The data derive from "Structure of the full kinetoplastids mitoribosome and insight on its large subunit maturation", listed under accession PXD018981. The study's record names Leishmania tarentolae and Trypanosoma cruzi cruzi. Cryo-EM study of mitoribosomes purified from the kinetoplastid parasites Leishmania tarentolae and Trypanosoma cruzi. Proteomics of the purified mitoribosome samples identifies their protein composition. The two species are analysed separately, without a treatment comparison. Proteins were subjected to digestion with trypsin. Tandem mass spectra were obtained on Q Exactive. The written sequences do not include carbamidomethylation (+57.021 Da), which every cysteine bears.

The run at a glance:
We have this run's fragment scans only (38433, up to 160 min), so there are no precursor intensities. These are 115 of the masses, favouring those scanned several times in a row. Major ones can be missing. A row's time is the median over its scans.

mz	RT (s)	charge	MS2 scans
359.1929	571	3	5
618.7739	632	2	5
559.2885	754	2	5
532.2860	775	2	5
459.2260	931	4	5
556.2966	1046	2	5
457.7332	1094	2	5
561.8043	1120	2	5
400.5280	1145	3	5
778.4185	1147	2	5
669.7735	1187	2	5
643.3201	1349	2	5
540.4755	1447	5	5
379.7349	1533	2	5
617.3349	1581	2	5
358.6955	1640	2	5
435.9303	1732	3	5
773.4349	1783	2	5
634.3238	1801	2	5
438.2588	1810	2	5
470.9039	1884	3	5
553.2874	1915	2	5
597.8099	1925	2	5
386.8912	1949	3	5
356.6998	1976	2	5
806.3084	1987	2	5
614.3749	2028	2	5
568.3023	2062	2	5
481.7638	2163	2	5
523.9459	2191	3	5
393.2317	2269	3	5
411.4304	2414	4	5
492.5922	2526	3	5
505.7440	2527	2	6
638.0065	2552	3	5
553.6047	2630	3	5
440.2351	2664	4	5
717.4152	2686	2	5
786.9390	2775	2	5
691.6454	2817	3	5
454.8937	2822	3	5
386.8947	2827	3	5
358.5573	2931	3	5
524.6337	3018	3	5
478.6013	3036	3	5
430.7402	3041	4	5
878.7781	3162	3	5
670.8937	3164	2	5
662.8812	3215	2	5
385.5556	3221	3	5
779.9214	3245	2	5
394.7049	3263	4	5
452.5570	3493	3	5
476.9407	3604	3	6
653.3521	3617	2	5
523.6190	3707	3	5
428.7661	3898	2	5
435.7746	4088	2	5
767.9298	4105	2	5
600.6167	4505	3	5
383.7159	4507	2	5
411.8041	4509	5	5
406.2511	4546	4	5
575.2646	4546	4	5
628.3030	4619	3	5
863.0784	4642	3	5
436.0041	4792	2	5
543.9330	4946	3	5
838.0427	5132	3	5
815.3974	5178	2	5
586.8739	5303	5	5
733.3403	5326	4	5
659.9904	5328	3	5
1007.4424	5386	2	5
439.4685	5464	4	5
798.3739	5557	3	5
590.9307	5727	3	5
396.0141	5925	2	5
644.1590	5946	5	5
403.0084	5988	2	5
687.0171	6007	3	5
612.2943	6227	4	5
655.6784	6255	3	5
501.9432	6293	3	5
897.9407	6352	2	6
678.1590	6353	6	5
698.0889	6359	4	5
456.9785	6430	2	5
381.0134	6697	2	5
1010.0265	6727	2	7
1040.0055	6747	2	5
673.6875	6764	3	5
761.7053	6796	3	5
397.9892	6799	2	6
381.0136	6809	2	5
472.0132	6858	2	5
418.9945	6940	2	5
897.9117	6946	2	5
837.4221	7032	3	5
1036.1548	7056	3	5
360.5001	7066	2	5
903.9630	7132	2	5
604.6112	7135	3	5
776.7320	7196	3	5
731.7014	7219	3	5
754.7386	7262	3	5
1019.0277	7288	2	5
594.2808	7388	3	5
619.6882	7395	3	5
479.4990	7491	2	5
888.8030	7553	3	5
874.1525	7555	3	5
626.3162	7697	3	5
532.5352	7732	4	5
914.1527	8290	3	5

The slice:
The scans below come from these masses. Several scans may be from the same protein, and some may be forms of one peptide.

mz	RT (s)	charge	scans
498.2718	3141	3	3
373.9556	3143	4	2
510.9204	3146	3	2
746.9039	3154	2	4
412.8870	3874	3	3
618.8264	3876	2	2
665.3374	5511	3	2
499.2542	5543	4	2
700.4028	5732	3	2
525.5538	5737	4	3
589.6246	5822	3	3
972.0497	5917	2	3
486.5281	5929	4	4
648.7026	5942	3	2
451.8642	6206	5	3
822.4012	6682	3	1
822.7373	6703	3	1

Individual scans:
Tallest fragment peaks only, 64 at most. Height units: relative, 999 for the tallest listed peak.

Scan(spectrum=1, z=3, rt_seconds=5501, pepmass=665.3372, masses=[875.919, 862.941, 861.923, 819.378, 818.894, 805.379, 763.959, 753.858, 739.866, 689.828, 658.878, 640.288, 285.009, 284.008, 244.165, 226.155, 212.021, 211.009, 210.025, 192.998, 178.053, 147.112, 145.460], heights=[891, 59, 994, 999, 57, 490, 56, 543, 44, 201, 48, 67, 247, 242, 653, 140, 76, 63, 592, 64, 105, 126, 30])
Assigned peaks:
y1 +K 147.112
y2 +P 244.165
b12^2 640.288
b13^2 +V 689.828
b14^2 +Q 753.858
b15^2 +M 819.378
b16^2 +I 875.919
y2-18 226.155
Sequence: ARFSSGGEAMREVQMIPK, probability 0.45; alternatively ARFSSGGEAMREVQMLPK, probability 0.45
The I/L forms fit the peaks equally well.

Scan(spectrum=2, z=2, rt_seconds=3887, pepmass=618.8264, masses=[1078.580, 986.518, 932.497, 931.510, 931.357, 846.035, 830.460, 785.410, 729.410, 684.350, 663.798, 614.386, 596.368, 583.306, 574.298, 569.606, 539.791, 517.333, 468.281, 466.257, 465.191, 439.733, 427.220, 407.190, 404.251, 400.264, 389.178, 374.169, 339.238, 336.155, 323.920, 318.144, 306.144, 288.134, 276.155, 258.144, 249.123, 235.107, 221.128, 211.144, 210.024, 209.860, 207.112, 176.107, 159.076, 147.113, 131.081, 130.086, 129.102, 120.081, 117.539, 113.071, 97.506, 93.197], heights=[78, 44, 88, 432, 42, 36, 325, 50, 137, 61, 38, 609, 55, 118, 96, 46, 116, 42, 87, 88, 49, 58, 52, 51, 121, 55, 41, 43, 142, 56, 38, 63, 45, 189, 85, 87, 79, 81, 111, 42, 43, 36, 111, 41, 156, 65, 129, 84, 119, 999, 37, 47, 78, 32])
Assigned peaks:
y1 +K 147.113
y2 +E 276.155
y3 +K 404.251
y4 +L 517.333
y5 +P 614.386
y6 +D 729.410
y7 +T 830.460
y8 +T 931.510
y8^2 466.257
y9 +F 1078.580
y9^2 539.791
y10^2 +S 583.306
b2 +AS 159.076
b3 +F 306.144
b4 +T 407.190
y1-18 129.102
y1-17 130.086
y2-18 258.144
y10-18^2 574.298
b3-18 288.134
b4-18 389.178
a2 131.081
internal-SF-28 207.112
internal-PL 211.144
internal-FT-28 221.128
internal-SF 235.107
internal-FT 249.123
internal-SFT-18 318.144
internal-SFT 336.155
internal-PLK 339.238
internal-TDPL 427.220
internal-PLKE 468.281
F immonium 120.081
Sequence: ASFTTDPLKEK, probability 0.99

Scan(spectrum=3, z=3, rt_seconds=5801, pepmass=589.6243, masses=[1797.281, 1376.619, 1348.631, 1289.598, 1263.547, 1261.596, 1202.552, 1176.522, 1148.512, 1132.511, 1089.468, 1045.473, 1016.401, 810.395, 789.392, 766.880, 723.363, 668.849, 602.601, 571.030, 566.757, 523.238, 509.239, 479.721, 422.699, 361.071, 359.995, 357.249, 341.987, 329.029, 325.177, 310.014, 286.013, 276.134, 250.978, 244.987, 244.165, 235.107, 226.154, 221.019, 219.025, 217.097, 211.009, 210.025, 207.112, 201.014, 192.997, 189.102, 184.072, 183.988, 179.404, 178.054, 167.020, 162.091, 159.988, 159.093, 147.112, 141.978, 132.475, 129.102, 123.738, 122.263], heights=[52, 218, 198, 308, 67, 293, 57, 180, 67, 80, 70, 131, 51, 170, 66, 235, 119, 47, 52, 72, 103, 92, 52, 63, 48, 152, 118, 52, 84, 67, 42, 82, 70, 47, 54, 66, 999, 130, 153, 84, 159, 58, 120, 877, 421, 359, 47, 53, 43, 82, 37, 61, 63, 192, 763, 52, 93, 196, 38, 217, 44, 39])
Assigned peaks:
y1 +K 147.112
y2 +P 244.165
y3 +I 357.249
y13^2 723.363
y14^2 +S 766.880
y15^2 +S 810.395
b2 +FS 235.107
y1-18 129.102
y2-18 226.154
b2-18 217.097
a2 207.112
Sequence: FSSGGEAMREVQMIPK, probability 0.45; alternatively FSSGGEAMREVQMLPK, probability 0.45
The I/L forms fit the peaks equally well.

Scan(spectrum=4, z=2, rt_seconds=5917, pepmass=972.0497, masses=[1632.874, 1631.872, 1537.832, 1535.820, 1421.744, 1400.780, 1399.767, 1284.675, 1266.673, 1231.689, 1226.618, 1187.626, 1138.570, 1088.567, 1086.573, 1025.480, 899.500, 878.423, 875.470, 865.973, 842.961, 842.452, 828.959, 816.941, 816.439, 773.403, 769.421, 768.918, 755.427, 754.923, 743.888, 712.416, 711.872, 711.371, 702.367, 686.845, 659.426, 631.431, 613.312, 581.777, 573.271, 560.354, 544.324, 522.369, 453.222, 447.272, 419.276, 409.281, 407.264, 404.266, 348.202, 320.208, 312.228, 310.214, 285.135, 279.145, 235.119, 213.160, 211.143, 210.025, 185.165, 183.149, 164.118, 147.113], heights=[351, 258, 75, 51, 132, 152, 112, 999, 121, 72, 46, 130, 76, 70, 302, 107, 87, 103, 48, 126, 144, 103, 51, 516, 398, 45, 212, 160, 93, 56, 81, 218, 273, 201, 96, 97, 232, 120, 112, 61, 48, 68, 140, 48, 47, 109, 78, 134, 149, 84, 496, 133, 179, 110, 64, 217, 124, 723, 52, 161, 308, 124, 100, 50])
Assigned peaks:
y1 +K 147.113
y3 +FI 407.264
y4 +H 544.324
y6 +PA 712.416
y7 +Y 875.470
y9 +PN 1086.573
y10 +T 1187.626
y11 +P 1284.675
y12 +H 1421.744
y12^2 711.371
y14 +PI 1631.872
y14^2 816.439
y15^2 +V 865.973
b2 +VI 213.160
b3 +V 312.228
b4 +P 409.281
b5 +I 522.369
b6 +H 659.426
b11 1231.689
b13 +PA 1399.767
b14^2 +H 768.918
b15^2 +F 842.452
y11-18 1266.673
y12-18^2 702.367
a2 185.165
a6 631.431
internal-PI-28 183.149
internal-PI 211.143
internal-HP 235.119
internal-HF 285.135
internal-IVP 310.214
internal-PIH 348.202
internal-VPIH 447.272
internal-PAHF 453.222
internal-PTPNY 573.271
y12^2 13C 711.872
b14^2 13C 769.421
y14^2 13C 816.941
b15^2 13C 842.961
b13 13C 1400.780
y14 13C 1632.874
Sequence: VIVPIHPTPNYPAHFIK, probability 0.99

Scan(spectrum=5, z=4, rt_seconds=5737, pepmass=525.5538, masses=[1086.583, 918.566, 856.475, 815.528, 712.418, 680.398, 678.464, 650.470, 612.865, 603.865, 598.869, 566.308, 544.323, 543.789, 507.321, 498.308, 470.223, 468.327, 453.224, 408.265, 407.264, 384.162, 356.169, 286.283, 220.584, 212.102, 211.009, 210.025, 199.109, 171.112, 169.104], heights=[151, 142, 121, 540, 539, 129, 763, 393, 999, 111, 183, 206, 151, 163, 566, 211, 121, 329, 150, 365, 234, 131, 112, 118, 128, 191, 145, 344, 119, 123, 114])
Against scan 4, this peptide measures about 156.10 Da heavier. Shared peaks include that scan's y3, y4, y6 and y9. Shifted by that mass: scan 4's b3 to 468.327 (b4 here), b5 to 678.464 (b6 here), b6 to 815.528 (b7 here).
Assigned peaks:
y3 +FIK 407.264
y4 +H 544.323
y6 +PA 712.418
y9 +PNY 1086.583
y9^2 543.789
b4 468.327
b6 +PI 678.464
b7 +H 815.528
b7^2 408.265
b9^2 +PT 507.321
b11^2 +PN 612.865
b9-18^2 498.308
b11-18^2 603.865
a6 650.470
internal-PT-28 171.112
internal-PT 199.109
internal-PN 212.102
internal-AHF 356.169
internal-PAHF 453.224
internal-PAHFI 566.308
Sequence: RVIVPIHPTPNYPAHFIK, probability 0.90

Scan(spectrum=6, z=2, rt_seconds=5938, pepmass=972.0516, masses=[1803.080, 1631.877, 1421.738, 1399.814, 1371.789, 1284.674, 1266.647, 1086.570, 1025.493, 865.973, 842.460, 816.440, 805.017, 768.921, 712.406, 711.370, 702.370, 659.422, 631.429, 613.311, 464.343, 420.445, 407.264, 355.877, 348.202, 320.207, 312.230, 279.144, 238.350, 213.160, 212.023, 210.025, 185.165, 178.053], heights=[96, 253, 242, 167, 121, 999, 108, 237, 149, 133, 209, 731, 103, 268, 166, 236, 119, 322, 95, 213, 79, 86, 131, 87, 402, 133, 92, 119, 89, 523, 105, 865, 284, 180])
Same precursor as scan 4 and at about the same time. The peaks in common include scan 4's y6, y9, y11, y12, y12^2, y14, y14^2 and y15^2.
Assigned peaks:
y3 +FIK 407.264
y6 +PAH 712.406
y9 +PNY 1086.570
y11 +PT 1284.674
y12 +H 1421.738
y12^2 711.370
y14 +PI 1631.877
y14^2 816.440
y15^2 +V 865.973
b2 +VI 213.160
b3 +V 312.230
b6 +PIH 659.422
b14^2 768.921
b15^2 +F 842.460
y11-18 1266.647
y12-18^2 702.370
a2 185.165
a6 631.429
internal-PIH 348.202
Sequence: VIVPIHPTPNYPAHFIK, probability 0.99

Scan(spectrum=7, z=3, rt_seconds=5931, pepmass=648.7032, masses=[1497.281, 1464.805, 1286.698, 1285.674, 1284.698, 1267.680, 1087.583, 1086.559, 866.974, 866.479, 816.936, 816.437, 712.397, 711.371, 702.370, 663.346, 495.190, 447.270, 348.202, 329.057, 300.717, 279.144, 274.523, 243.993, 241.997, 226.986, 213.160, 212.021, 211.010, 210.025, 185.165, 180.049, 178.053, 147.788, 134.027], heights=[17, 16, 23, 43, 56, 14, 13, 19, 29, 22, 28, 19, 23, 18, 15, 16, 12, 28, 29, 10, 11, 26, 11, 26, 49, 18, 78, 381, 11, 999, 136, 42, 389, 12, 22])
Assigned peaks:
y9 1086.559
y12^2 +HPT 711.371
y14^2 +PI 816.437
b2 +VI 213.160
y6-17^2 348.202
y12-18^2 702.370
a2 185.165
y14^2 13C 816.936
Sequence: VIVPIHPTPNYPAHFIK with an M+1 precursor, probability 0.70

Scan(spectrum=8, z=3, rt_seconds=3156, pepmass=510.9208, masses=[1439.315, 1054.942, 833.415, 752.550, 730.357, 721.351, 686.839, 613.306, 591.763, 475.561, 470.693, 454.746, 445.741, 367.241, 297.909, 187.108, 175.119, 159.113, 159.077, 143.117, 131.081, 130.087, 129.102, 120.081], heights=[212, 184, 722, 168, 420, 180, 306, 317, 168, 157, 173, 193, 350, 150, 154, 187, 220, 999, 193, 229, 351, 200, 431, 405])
Assigned peaks:
y7^2 454.746
y10^2 +TTD 613.306
y11^2 +F 686.839
y12^2 +S 730.357
b2 +AS 159.077
y1-18 129.102
y1-17 130.087
y7-18^2 445.741
y12-18^2 721.351
a2 131.081
F immonium 120.081
Sequence: ASFTTDPLKEKQK with a calcium ion in place of two protons (+37.947 Da) (unlocalised), probability 0.40

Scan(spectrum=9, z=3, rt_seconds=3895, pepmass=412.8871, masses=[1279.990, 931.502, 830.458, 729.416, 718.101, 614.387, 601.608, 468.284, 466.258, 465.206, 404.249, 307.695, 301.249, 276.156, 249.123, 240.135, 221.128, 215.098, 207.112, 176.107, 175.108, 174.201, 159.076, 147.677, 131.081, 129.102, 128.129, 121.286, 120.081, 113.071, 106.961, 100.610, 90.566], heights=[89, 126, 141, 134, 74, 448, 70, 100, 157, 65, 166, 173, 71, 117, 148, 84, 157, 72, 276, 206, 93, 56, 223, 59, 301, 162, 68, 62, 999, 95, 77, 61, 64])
Same neutral mass as scan 2, in a different charge state and at about the same time. Shared peaks include that scan's b2, y2, y3, y5, y6, y7, y8 and y8^2.
Assigned peaks:
y2 +EK 276.156
y3 +K 404.249
y5 +PL 614.387
y5^2 307.695
y6 +D 729.416
y7 +T 830.458
y8 +T 931.502
y8^2 466.258
b2 +AS 159.076
y1-18 129.102
a2 131.081
internal-FT-28 221.128
internal-FT 249.123
internal-PLKE 468.284
F immonium 120.081
Sequence: ASFTTDPLKEK, probability 0.99

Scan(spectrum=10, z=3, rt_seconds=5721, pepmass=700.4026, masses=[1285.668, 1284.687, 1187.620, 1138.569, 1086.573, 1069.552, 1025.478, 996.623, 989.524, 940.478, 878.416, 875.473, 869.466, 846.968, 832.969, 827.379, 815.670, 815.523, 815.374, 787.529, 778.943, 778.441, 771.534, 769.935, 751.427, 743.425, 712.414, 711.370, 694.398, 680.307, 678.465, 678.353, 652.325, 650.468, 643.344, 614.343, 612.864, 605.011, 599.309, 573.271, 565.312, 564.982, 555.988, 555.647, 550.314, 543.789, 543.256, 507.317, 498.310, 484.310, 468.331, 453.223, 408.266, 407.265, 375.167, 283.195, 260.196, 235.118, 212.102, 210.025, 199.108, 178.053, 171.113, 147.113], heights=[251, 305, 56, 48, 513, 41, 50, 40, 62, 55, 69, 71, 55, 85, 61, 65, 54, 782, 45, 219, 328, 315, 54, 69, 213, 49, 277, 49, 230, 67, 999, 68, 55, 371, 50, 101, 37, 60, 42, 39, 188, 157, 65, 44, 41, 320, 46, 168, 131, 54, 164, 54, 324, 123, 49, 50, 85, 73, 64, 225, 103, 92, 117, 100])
The same neutral mass as scan 5, in a different charge state and at about the same time. Shared peaks include scan 5's b7, b7^2, b9^2, b11^2, y3, y6, y9 and y9^2.
Assigned peaks:
y1 +K 147.113
y2 +I 260.196
y3 +F 407.265
y6 +PAH 712.414
y7 +Y 875.473
y8 +N 989.524
y9 +P 1086.573
y9^2 543.789
y10 +T 1187.620
y11 +P 1284.687
y12^2 +H 711.370
b4 468.331
b5^2 +P 283.195
b6 +I 678.465
b7 +H 815.523
b7^2 408.266
b9^2 +PT 507.317
b11^2 +PN 612.864
b12^2 +Y 694.398
b14^2 +PA 778.441
b15^2 +H 846.968
y9-17 1069.552
b9-18^2 498.310
b14-17^2 769.935
a6 650.468
a7 787.529
internal-PT-28 171.113
internal-PT 199.108
internal-PN 212.102
internal-HP 235.118
internal-PNY 375.167
internal-PAHF 453.223
internal-PNYPA 543.256
b14^2 13C 778.943
Sequence: RVIVPIHPTPNYPAHFIK, probability 0.99

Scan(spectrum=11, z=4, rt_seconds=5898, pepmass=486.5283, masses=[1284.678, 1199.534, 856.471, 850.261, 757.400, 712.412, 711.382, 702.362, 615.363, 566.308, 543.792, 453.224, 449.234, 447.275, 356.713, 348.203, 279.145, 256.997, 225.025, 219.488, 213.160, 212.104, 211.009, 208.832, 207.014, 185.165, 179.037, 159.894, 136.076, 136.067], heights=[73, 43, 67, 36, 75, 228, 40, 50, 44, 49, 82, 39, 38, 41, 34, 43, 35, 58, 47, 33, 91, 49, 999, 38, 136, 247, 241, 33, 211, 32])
The same neutral mass as scan 4, in a different charge state and at about the same time. Recurring here: that scan's b2, y6 and y11.
Assigned peaks:
y5 615.363
y6 +P 712.412
y6^2 356.713
y9^2 +PNY 543.792
y11 +PT 1284.678
b2 +VI 213.160
y12-18^2 702.362
a2 185.165
internal-PIH 348.203
internal-VPIH 447.275
internal-PAHF 453.224
internal-PAHFI 566.308
Y immonium 136.076
Sequence: VIVPIHPTPNYPAHFIK, probability 0.90

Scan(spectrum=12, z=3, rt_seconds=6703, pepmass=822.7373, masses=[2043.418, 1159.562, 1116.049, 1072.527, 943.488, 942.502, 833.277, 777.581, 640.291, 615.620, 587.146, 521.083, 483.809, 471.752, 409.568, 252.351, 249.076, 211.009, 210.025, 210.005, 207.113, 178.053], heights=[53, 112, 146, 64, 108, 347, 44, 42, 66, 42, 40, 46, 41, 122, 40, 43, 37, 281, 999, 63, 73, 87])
Assigned peaks:
y8 942.502
y8^2 471.752
y19^2 1072.527
y20^2 +S 1116.049
y21^2 +S 1159.562
b12^2 640.291
a2 207.113
Sequence: FSSGGEAMREVQMIPKNLEGER with an M+1 precursor, probability 0.30; alternatively FSSGGEAMREVQMLPKNLEGER with an M+1 precursor, probability 0.30
The I/L forms fit the peaks equally well.

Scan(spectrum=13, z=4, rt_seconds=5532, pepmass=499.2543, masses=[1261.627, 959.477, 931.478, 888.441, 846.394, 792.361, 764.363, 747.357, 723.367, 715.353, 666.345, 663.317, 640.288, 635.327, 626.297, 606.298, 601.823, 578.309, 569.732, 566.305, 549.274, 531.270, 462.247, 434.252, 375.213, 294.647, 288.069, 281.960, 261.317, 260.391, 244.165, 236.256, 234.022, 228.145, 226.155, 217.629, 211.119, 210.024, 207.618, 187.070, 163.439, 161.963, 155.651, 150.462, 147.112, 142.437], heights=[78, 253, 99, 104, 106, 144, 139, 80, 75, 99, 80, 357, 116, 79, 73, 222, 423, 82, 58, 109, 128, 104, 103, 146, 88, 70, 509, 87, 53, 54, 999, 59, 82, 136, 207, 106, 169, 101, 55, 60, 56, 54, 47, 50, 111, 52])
Assigned peaks:
y1 +K 147.112
y2 +P 244.165
y9^2 566.305
y10^2 +A 601.823
y11^2 +E 666.345
y13^2 +GG 723.367
b2 +AR 228.145
b3 +F 375.213
b4 +S 462.247
b5 +S 549.274
b6 +G 606.298
b7 +G 663.317
b8 +E 792.361
b12^2 640.288
y2-18 226.155
b2-17 211.119
b5-18 531.270
b6-18^2 294.647
a4 434.252
a7 635.327
a8 764.363
internal-GE 187.070
Sequence: ARFSSGGEAMREVQMIPK, probability 0.50; alternatively ARFSSGGEAMREVQMLPK, probability 0.50
The I/L forms fit the peaks equally well.

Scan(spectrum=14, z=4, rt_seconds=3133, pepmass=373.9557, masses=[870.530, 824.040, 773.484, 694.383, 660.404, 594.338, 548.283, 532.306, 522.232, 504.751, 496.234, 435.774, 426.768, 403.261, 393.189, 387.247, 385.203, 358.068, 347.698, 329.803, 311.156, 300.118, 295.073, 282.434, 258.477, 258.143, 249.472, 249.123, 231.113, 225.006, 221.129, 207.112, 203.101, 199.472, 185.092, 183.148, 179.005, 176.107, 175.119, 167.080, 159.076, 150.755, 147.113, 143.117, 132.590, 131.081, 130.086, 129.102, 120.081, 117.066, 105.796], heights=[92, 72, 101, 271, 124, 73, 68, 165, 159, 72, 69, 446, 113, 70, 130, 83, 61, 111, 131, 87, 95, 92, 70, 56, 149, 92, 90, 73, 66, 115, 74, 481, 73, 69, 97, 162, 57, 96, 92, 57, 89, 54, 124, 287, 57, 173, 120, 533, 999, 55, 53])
Against scan 9, the neutral mass is about 256.15 Da heavier. The peaks in common include scan 9's b2. Moved by the same mass, divided by the ion's charge: scan 9's y2 to 532.306 (y4 here), y3 to 660.404 (y5 here), y5 to 870.530 (y7 here), y5^2 to 435.774 (y7^2 here), y8^2 to 594.338 (y10^2 here).
Assigned peaks:
y1 +K 147.113
y3 +KQ 403.261
y4 +E 532.306
y5 +K 660.404
y6 +L 773.484
y6^2 387.247
y7 +P 870.530
y7^2 435.774
y10^2 +TTD 594.338
b2 +AS 159.076
y1-18 129.102
y1-17 130.086
y2-17 258.143
y7-18^2 426.768
a2 131.081
F immonium 120.081
Sequence: ASFTTDPLKEKQK, probability 0.99

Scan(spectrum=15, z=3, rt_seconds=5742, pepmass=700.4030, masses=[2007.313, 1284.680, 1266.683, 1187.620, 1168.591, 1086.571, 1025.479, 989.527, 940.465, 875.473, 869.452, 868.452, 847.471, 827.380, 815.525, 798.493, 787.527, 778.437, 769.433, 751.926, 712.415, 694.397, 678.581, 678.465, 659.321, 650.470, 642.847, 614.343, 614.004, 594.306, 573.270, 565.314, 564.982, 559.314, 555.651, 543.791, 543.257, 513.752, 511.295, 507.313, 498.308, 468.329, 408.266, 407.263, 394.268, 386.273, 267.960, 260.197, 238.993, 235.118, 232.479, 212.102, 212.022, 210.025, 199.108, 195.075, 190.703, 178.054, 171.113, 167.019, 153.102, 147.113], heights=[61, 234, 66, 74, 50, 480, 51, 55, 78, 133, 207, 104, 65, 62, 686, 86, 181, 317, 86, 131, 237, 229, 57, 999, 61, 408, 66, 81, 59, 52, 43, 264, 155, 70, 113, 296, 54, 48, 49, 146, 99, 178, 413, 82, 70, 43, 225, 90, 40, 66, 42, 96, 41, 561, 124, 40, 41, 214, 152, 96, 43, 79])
The same neutral mass as scan 5, at another charge and at about the same time. Recurring here: scan 5's b6, b7, b7^2, b9^2, y3, y6, y9 and y9^2.
Assigned peaks:
y1 +K 147.113
y2 +I 260.197
y3 +F 407.263
y6 +PAH 712.415
y7 +Y 875.473
y8 +N 989.527
y9 +P 1086.571
y9^2 543.791
y10 +T 1187.620
y10^2 594.306
y11 +P 1284.680
y11^2 642.847
b4 468.329
b6 +PI 678.465
b7 +H 815.525
b7^2 408.266
b9^2 +PT 507.313
b12^2 +PNY 694.397
b14^2 +PA 778.437
b7-17 798.493
b9-18^2 498.308
b14-18^2 769.433
a6 650.470
a7 787.527
internal-PT-28 171.113
internal-PT 199.108
internal-PN 212.102
internal-HP 235.118
internal-PNYPA 543.257
internal-PTPNY 573.270
Sequence: RVIVPIHPTPNYPAHFIK, probability 0.99

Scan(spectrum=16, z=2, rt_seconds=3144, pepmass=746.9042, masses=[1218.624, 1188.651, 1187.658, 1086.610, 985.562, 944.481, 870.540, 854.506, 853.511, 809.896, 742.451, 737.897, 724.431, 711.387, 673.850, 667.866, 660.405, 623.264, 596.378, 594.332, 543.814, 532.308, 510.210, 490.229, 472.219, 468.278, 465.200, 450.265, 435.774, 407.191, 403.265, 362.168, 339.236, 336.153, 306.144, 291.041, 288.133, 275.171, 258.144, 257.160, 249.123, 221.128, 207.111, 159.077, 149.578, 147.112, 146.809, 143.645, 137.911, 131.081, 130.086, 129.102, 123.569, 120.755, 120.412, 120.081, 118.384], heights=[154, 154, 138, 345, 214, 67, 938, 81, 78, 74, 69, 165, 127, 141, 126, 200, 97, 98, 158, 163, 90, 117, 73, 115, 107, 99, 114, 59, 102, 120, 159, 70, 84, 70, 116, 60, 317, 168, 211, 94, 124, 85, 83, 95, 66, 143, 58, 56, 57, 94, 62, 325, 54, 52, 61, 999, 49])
The same neutral mass as scan 14, at another charge and at about the same time. Recurring here: that scan's b2, y1, y3, y4, y5, y7, y7^2 and y10^2.
Assigned peaks:
y1 +K 147.112
y2 +Q 275.171
y3 +K 403.265
y4 +E 532.308
y5 +K 660.405
y7 +PL 870.540
y7^2 435.774
y8 +D 985.562
y9 +T 1086.610
y9^2 543.814
y10 +T 1187.658
y10^2 594.332
y11^2 +F 667.866
y12^2 +S 711.387
b2 +AS 159.077
b3 +F 306.144
b4 +T 407.191
b6 +TD 623.264
b11 1218.624
b12^2 +Q 673.850
y1-18 129.102
y1-17 130.086
y2-18 257.160
y2-17 258.144
y7-17 853.511
b3-18 288.133
b5-18 490.229
b9-17 944.481
a2 131.081
prec-18^2 737.897
internal-FT-28 221.128
internal-FT 249.123
internal-SFT 336.153
internal-PLK 339.236
internal-FTTD 465.200
internal-PLKE 468.278
internal-PLKEK 596.378
internal-PLKEKQ 724.431
F immonium 120.081
Sequence: ASFTTDPLKEKQK, probability 0.99

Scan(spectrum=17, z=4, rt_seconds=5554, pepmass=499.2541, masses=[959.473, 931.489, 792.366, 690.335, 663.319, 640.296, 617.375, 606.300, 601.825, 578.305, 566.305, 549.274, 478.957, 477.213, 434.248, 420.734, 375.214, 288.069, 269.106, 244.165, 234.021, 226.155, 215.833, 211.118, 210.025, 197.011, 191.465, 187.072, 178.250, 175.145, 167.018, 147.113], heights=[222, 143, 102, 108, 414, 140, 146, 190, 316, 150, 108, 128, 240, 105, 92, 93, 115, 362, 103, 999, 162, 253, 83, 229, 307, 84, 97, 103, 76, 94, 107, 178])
Assigned peaks:
y1 +K 147.113
y2 +P 244.165
y9^2 566.305
y10^2 +A 601.825
b3 +ARF 375.214
b5 +SS 549.274
b6 +G 606.300
b7 +G 663.319
b8 +E 792.366
b12^2 640.296
y2-18 226.155
b2-17 211.118
a6 578.305
internal-GE 187.072
Sequence: ARFSSGGEAMREVQMIPK, probability 0.50; alternatively ARFSSGGEAMREVQMLPK, probability 0.50
The I/L forms fit the peaks equally well.

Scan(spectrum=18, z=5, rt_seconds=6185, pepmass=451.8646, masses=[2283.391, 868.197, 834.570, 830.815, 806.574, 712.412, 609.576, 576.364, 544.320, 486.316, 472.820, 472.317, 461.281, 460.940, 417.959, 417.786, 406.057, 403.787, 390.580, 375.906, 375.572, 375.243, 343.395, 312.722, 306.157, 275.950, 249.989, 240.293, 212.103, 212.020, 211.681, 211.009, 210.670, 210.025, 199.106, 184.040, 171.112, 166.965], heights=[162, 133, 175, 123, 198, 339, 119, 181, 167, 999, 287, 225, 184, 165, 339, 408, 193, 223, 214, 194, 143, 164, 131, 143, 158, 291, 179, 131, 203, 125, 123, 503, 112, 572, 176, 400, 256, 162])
Compared with scan 15, this peptide measures about 156.10 Da heavier. Shared peaks include that scan's y6. Shifted by that mass, divided by the ion's charge: that scan's b6 to 834.570 (b7 here), b7^2 to 486.316 (b8^2 here).
Assigned peaks:
y4 544.320
y6 +PA 712.412
b5^2 312.722
b7 +PI 834.570
b7^2 417.786
b8^2 +H 486.316
b10^3 +PT 390.580
b12^3 +PN 460.940
b10-18^2 576.364
a7 806.574
internal-PAH 306.157
Sequence: RRVIVPIHPTPNYPAHFIK, probability 0.90

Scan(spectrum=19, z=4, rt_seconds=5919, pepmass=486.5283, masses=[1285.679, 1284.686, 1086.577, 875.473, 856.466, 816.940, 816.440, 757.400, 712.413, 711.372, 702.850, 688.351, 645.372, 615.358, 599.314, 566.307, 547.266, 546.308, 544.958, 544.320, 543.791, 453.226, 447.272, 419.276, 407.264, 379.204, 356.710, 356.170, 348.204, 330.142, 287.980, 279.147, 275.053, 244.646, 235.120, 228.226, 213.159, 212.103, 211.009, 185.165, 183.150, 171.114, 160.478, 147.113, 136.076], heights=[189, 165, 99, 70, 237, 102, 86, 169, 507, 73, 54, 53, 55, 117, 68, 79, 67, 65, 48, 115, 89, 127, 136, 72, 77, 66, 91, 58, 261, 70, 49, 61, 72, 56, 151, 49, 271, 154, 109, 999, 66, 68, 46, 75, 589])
The same precursor as scan 11 and at about the same time. The peaks in common include scan 11's b2, y5, y6, y6^2, y9^2 and y11.
Assigned peaks:
y1 +K 147.113
y3 +FI 407.264
y4 +H 544.320
y5 +A 615.358
y6 +P 712.413
y6^2 356.710
y7 +Y 875.473
y9 +PN 1086.577
y9^2 543.791
y11 +PT 1284.686
y12^2 +H 711.372
y14^2 +PI 816.440
b2 +VI 213.159
y6-17^2 348.204
y12-17^2 702.850
a2 185.165
internal-PN 212.103
internal-HP 235.120
internal-AHF 356.170
internal-VPIH 447.272
internal-PAHF 453.226
internal-PAHFI 566.307
Y immonium 136.076
y14^2 13C 816.940
y11 13C 1285.679
Sequence: VIVPIHPTPNYPAHFIK, probability 0.99

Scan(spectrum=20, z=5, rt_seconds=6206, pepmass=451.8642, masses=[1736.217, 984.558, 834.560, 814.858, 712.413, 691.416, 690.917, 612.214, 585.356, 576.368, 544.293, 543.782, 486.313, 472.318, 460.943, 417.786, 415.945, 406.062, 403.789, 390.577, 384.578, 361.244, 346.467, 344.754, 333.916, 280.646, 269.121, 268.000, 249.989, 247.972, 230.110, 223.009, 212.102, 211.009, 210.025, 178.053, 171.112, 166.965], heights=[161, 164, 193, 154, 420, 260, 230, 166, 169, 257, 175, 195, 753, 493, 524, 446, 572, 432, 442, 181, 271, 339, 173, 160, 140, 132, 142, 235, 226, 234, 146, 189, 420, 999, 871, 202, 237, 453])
Same precursor as scan 18 and at about the same time. Recurring here: scan 18's b7, b7^2, b8^2, b10^3, b12^3 and y6.
Assigned peaks:
y6 712.413
y9^2 +PNY 543.782
b6^2 361.244
b7 +I 834.560
b7^2 417.786
b8^2 +H 486.313
b10^2 +PT 585.356
b10^3 390.577
b12^2 +PN 690.917
b12^3 460.943
b10-18^2 576.368
b12^2 13C 691.416
Sequence: RRVIVPIHPTPNYPAHFIK, probability 0.90

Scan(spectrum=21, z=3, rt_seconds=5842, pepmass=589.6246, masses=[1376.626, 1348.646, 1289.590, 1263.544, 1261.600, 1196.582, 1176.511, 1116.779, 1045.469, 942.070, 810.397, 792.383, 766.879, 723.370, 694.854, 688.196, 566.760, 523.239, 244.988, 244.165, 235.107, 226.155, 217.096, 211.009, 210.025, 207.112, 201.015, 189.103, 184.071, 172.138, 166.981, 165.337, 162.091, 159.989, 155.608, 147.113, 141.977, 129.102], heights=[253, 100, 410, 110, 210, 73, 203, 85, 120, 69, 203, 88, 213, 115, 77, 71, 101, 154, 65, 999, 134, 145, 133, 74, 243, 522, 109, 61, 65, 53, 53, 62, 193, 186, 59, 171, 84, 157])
Assigned peaks:
y1 +K 147.113
y2 +P 244.165
y12^2 694.854
y13^2 +G 723.370
y14^2 +S 766.879
y15^2 +S 810.397
b2 +FS 235.107
y1-18 129.102
y2-18 226.155
b2-18 217.096
a2 207.112
Sequence: FSSGGEAMREVQMIPK, probability 0.45; alternatively FSSGGEAMREVQMLPK, probability 0.45
The I/L forms fit the peaks equally well.

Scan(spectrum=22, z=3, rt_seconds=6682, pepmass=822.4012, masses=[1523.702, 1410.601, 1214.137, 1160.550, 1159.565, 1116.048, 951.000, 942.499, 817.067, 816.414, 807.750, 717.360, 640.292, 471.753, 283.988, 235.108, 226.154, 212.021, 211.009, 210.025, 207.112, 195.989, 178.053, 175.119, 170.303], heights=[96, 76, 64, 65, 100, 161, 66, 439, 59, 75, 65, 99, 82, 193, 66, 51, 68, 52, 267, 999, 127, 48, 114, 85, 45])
Assigned peaks:
y1 +R 175.119
y6 717.360
y8 +PK 942.499
y8^2 471.753
y16^2 951.000
y20^2 1116.048
y21^2 +S 1159.565
b2 +FS 235.108
b12^2 640.292
b13 +M 1410.601
b14 +I 1523.702
a2 207.112
internal-PK 226.154
Sequence: FSSGGEAMREVQMIPKNLEGER, probability 0.45; alternatively FSSGGEAMREVQMLPKNLEGER, probability 0.45
The I/L forms fit the peaks equally well.

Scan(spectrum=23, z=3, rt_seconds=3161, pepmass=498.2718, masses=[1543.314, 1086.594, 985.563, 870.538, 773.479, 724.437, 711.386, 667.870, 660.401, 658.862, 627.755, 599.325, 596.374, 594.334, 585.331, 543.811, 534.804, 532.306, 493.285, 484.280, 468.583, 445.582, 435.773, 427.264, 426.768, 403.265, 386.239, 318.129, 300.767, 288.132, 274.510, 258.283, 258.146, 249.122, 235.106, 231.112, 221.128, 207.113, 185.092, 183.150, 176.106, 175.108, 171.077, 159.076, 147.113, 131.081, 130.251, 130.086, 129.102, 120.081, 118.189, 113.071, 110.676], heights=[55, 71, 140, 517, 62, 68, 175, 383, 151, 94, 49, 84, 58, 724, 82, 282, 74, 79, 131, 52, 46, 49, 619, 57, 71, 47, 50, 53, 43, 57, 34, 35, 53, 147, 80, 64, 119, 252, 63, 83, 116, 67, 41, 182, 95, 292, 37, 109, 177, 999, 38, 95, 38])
The same neutral mass as scan 14, at another charge and at about the same time. Recurring here: that scan's y1, y3, y4, y5, y6, y7, y7^2 and y10^2.
Assigned peaks:
y1 +K 147.113
y3 +KQ 403.265
y4 +E 532.306
y5 +K 660.401
y6 +L 773.479
y7 +P 870.538
y7^2 435.773
y8 +D 985.563
y8^2 493.285
y9^2 +T 543.811
y10^2 +T 594.334
y11^2 +F 667.870
y11^3 445.582
y12^2 +S 711.386
b2 +AS 159.076
y1-18 129.102
y1-17 130.086
y2-17 258.146
y3-17 386.239
y7-18^2 426.768
y7-17^2 427.264
y8-18^2 484.280
y9-18^2 534.804
y10-18^2 585.331
y11-18^2 658.862
b3-18 288.132
a2 131.081
internal-SF-28 207.113
internal-FT-28 221.128
internal-FT-18 231.112
internal-SF 235.106
internal-FT 249.122
internal-TTD 318.129
internal-PLKEK 596.374
internal-PLKEKQ 724.437
F immonium 120.081
Sequence: ASFTTDPLKEKQK, probability 0.99

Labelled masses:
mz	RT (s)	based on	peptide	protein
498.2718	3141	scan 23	ASFTTDPLKEKQK	Uncharacterized protein (A0A2V2VJD3)
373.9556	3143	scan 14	ASFTTDPLKEKQK	Uncharacterized protein (A0A2V2VJD3)
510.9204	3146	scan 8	ASFTTDPLKEKQK with a calcium ion in place of two protons (+37.947 Da); the site is not settled (only a guess)	Uncharacterized protein (A0A2V2VJD3), if the peptide is right
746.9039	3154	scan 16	ASFTTDPLKEKQK	Uncharacterized protein (A0A2V2VJD3)
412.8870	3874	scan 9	ASFTTDPLKEK	Uncharacterized protein (A0A2V2VJD3)
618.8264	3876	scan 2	ASFTTDPLKEK	Uncharacterized protein (A0A2V2VJD3)
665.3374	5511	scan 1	ARFSSGGEAMREVQMIPK (I or L uncertain)	Uncharacterized protein (A0A2V2VJD3)
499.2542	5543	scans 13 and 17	ARFSSGGEAMREVQMIPK (I or L uncertain)	Uncharacterized protein (A0A2V2VJD3)
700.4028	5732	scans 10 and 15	RVIVPIHPTPNYPAHFIK	Uncharacterized protein (A0A2V2VJD3)
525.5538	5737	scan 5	RVIVPIHPTPNYPAHFIK	Uncharacterized protein (A0A2V2VJD3)
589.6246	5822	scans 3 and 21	FSSGGEAMREVQMIPK (I or L uncertain)	Uncharacterized protein (A0A2V2VJD3)
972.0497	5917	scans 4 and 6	VIVPIHPTPNYPAHFIK	Uncharacterized protein (A0A2V2VJD3)
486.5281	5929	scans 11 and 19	VIVPIHPTPNYPAHFIK	Uncharacterized protein (A0A2V2VJD3)
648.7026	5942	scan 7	VIVPIHPTPNYPAHFIK with an M+1 precursor (uncertain)	Uncharacterized protein (A0A2V2VJD3), if the peptide is right
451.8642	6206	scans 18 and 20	RRVIVPIHPTPNYPAHFIK	Uncharacterized protein (A0A2V2VJD3)
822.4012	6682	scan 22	FSSGGEAMREVQMIPKNLEGER (I or L uncertain)	Uncharacterized protein (A0A2V2VJD3)
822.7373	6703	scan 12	FSSGGEAMREVQMIPKNLEGER with an M+1 precursor (only a guess)	Uncharacterized protein (A0A2V2VJD3), if the peptide is right

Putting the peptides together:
- Scans 1, 2, 3, 4, 5, 6, 9, 10, 11, 13, 14, 15, 16, 17, 18, 19, 20, 21, 22 and 23: 8 peptides of Uncharacterized protein (C3747_264g21, A0A2V2VJD3, Trypanosoma cruzi). These scans cover residues 18-73 of its 308 residues. Scans 7, 8 and 12 may belong here too.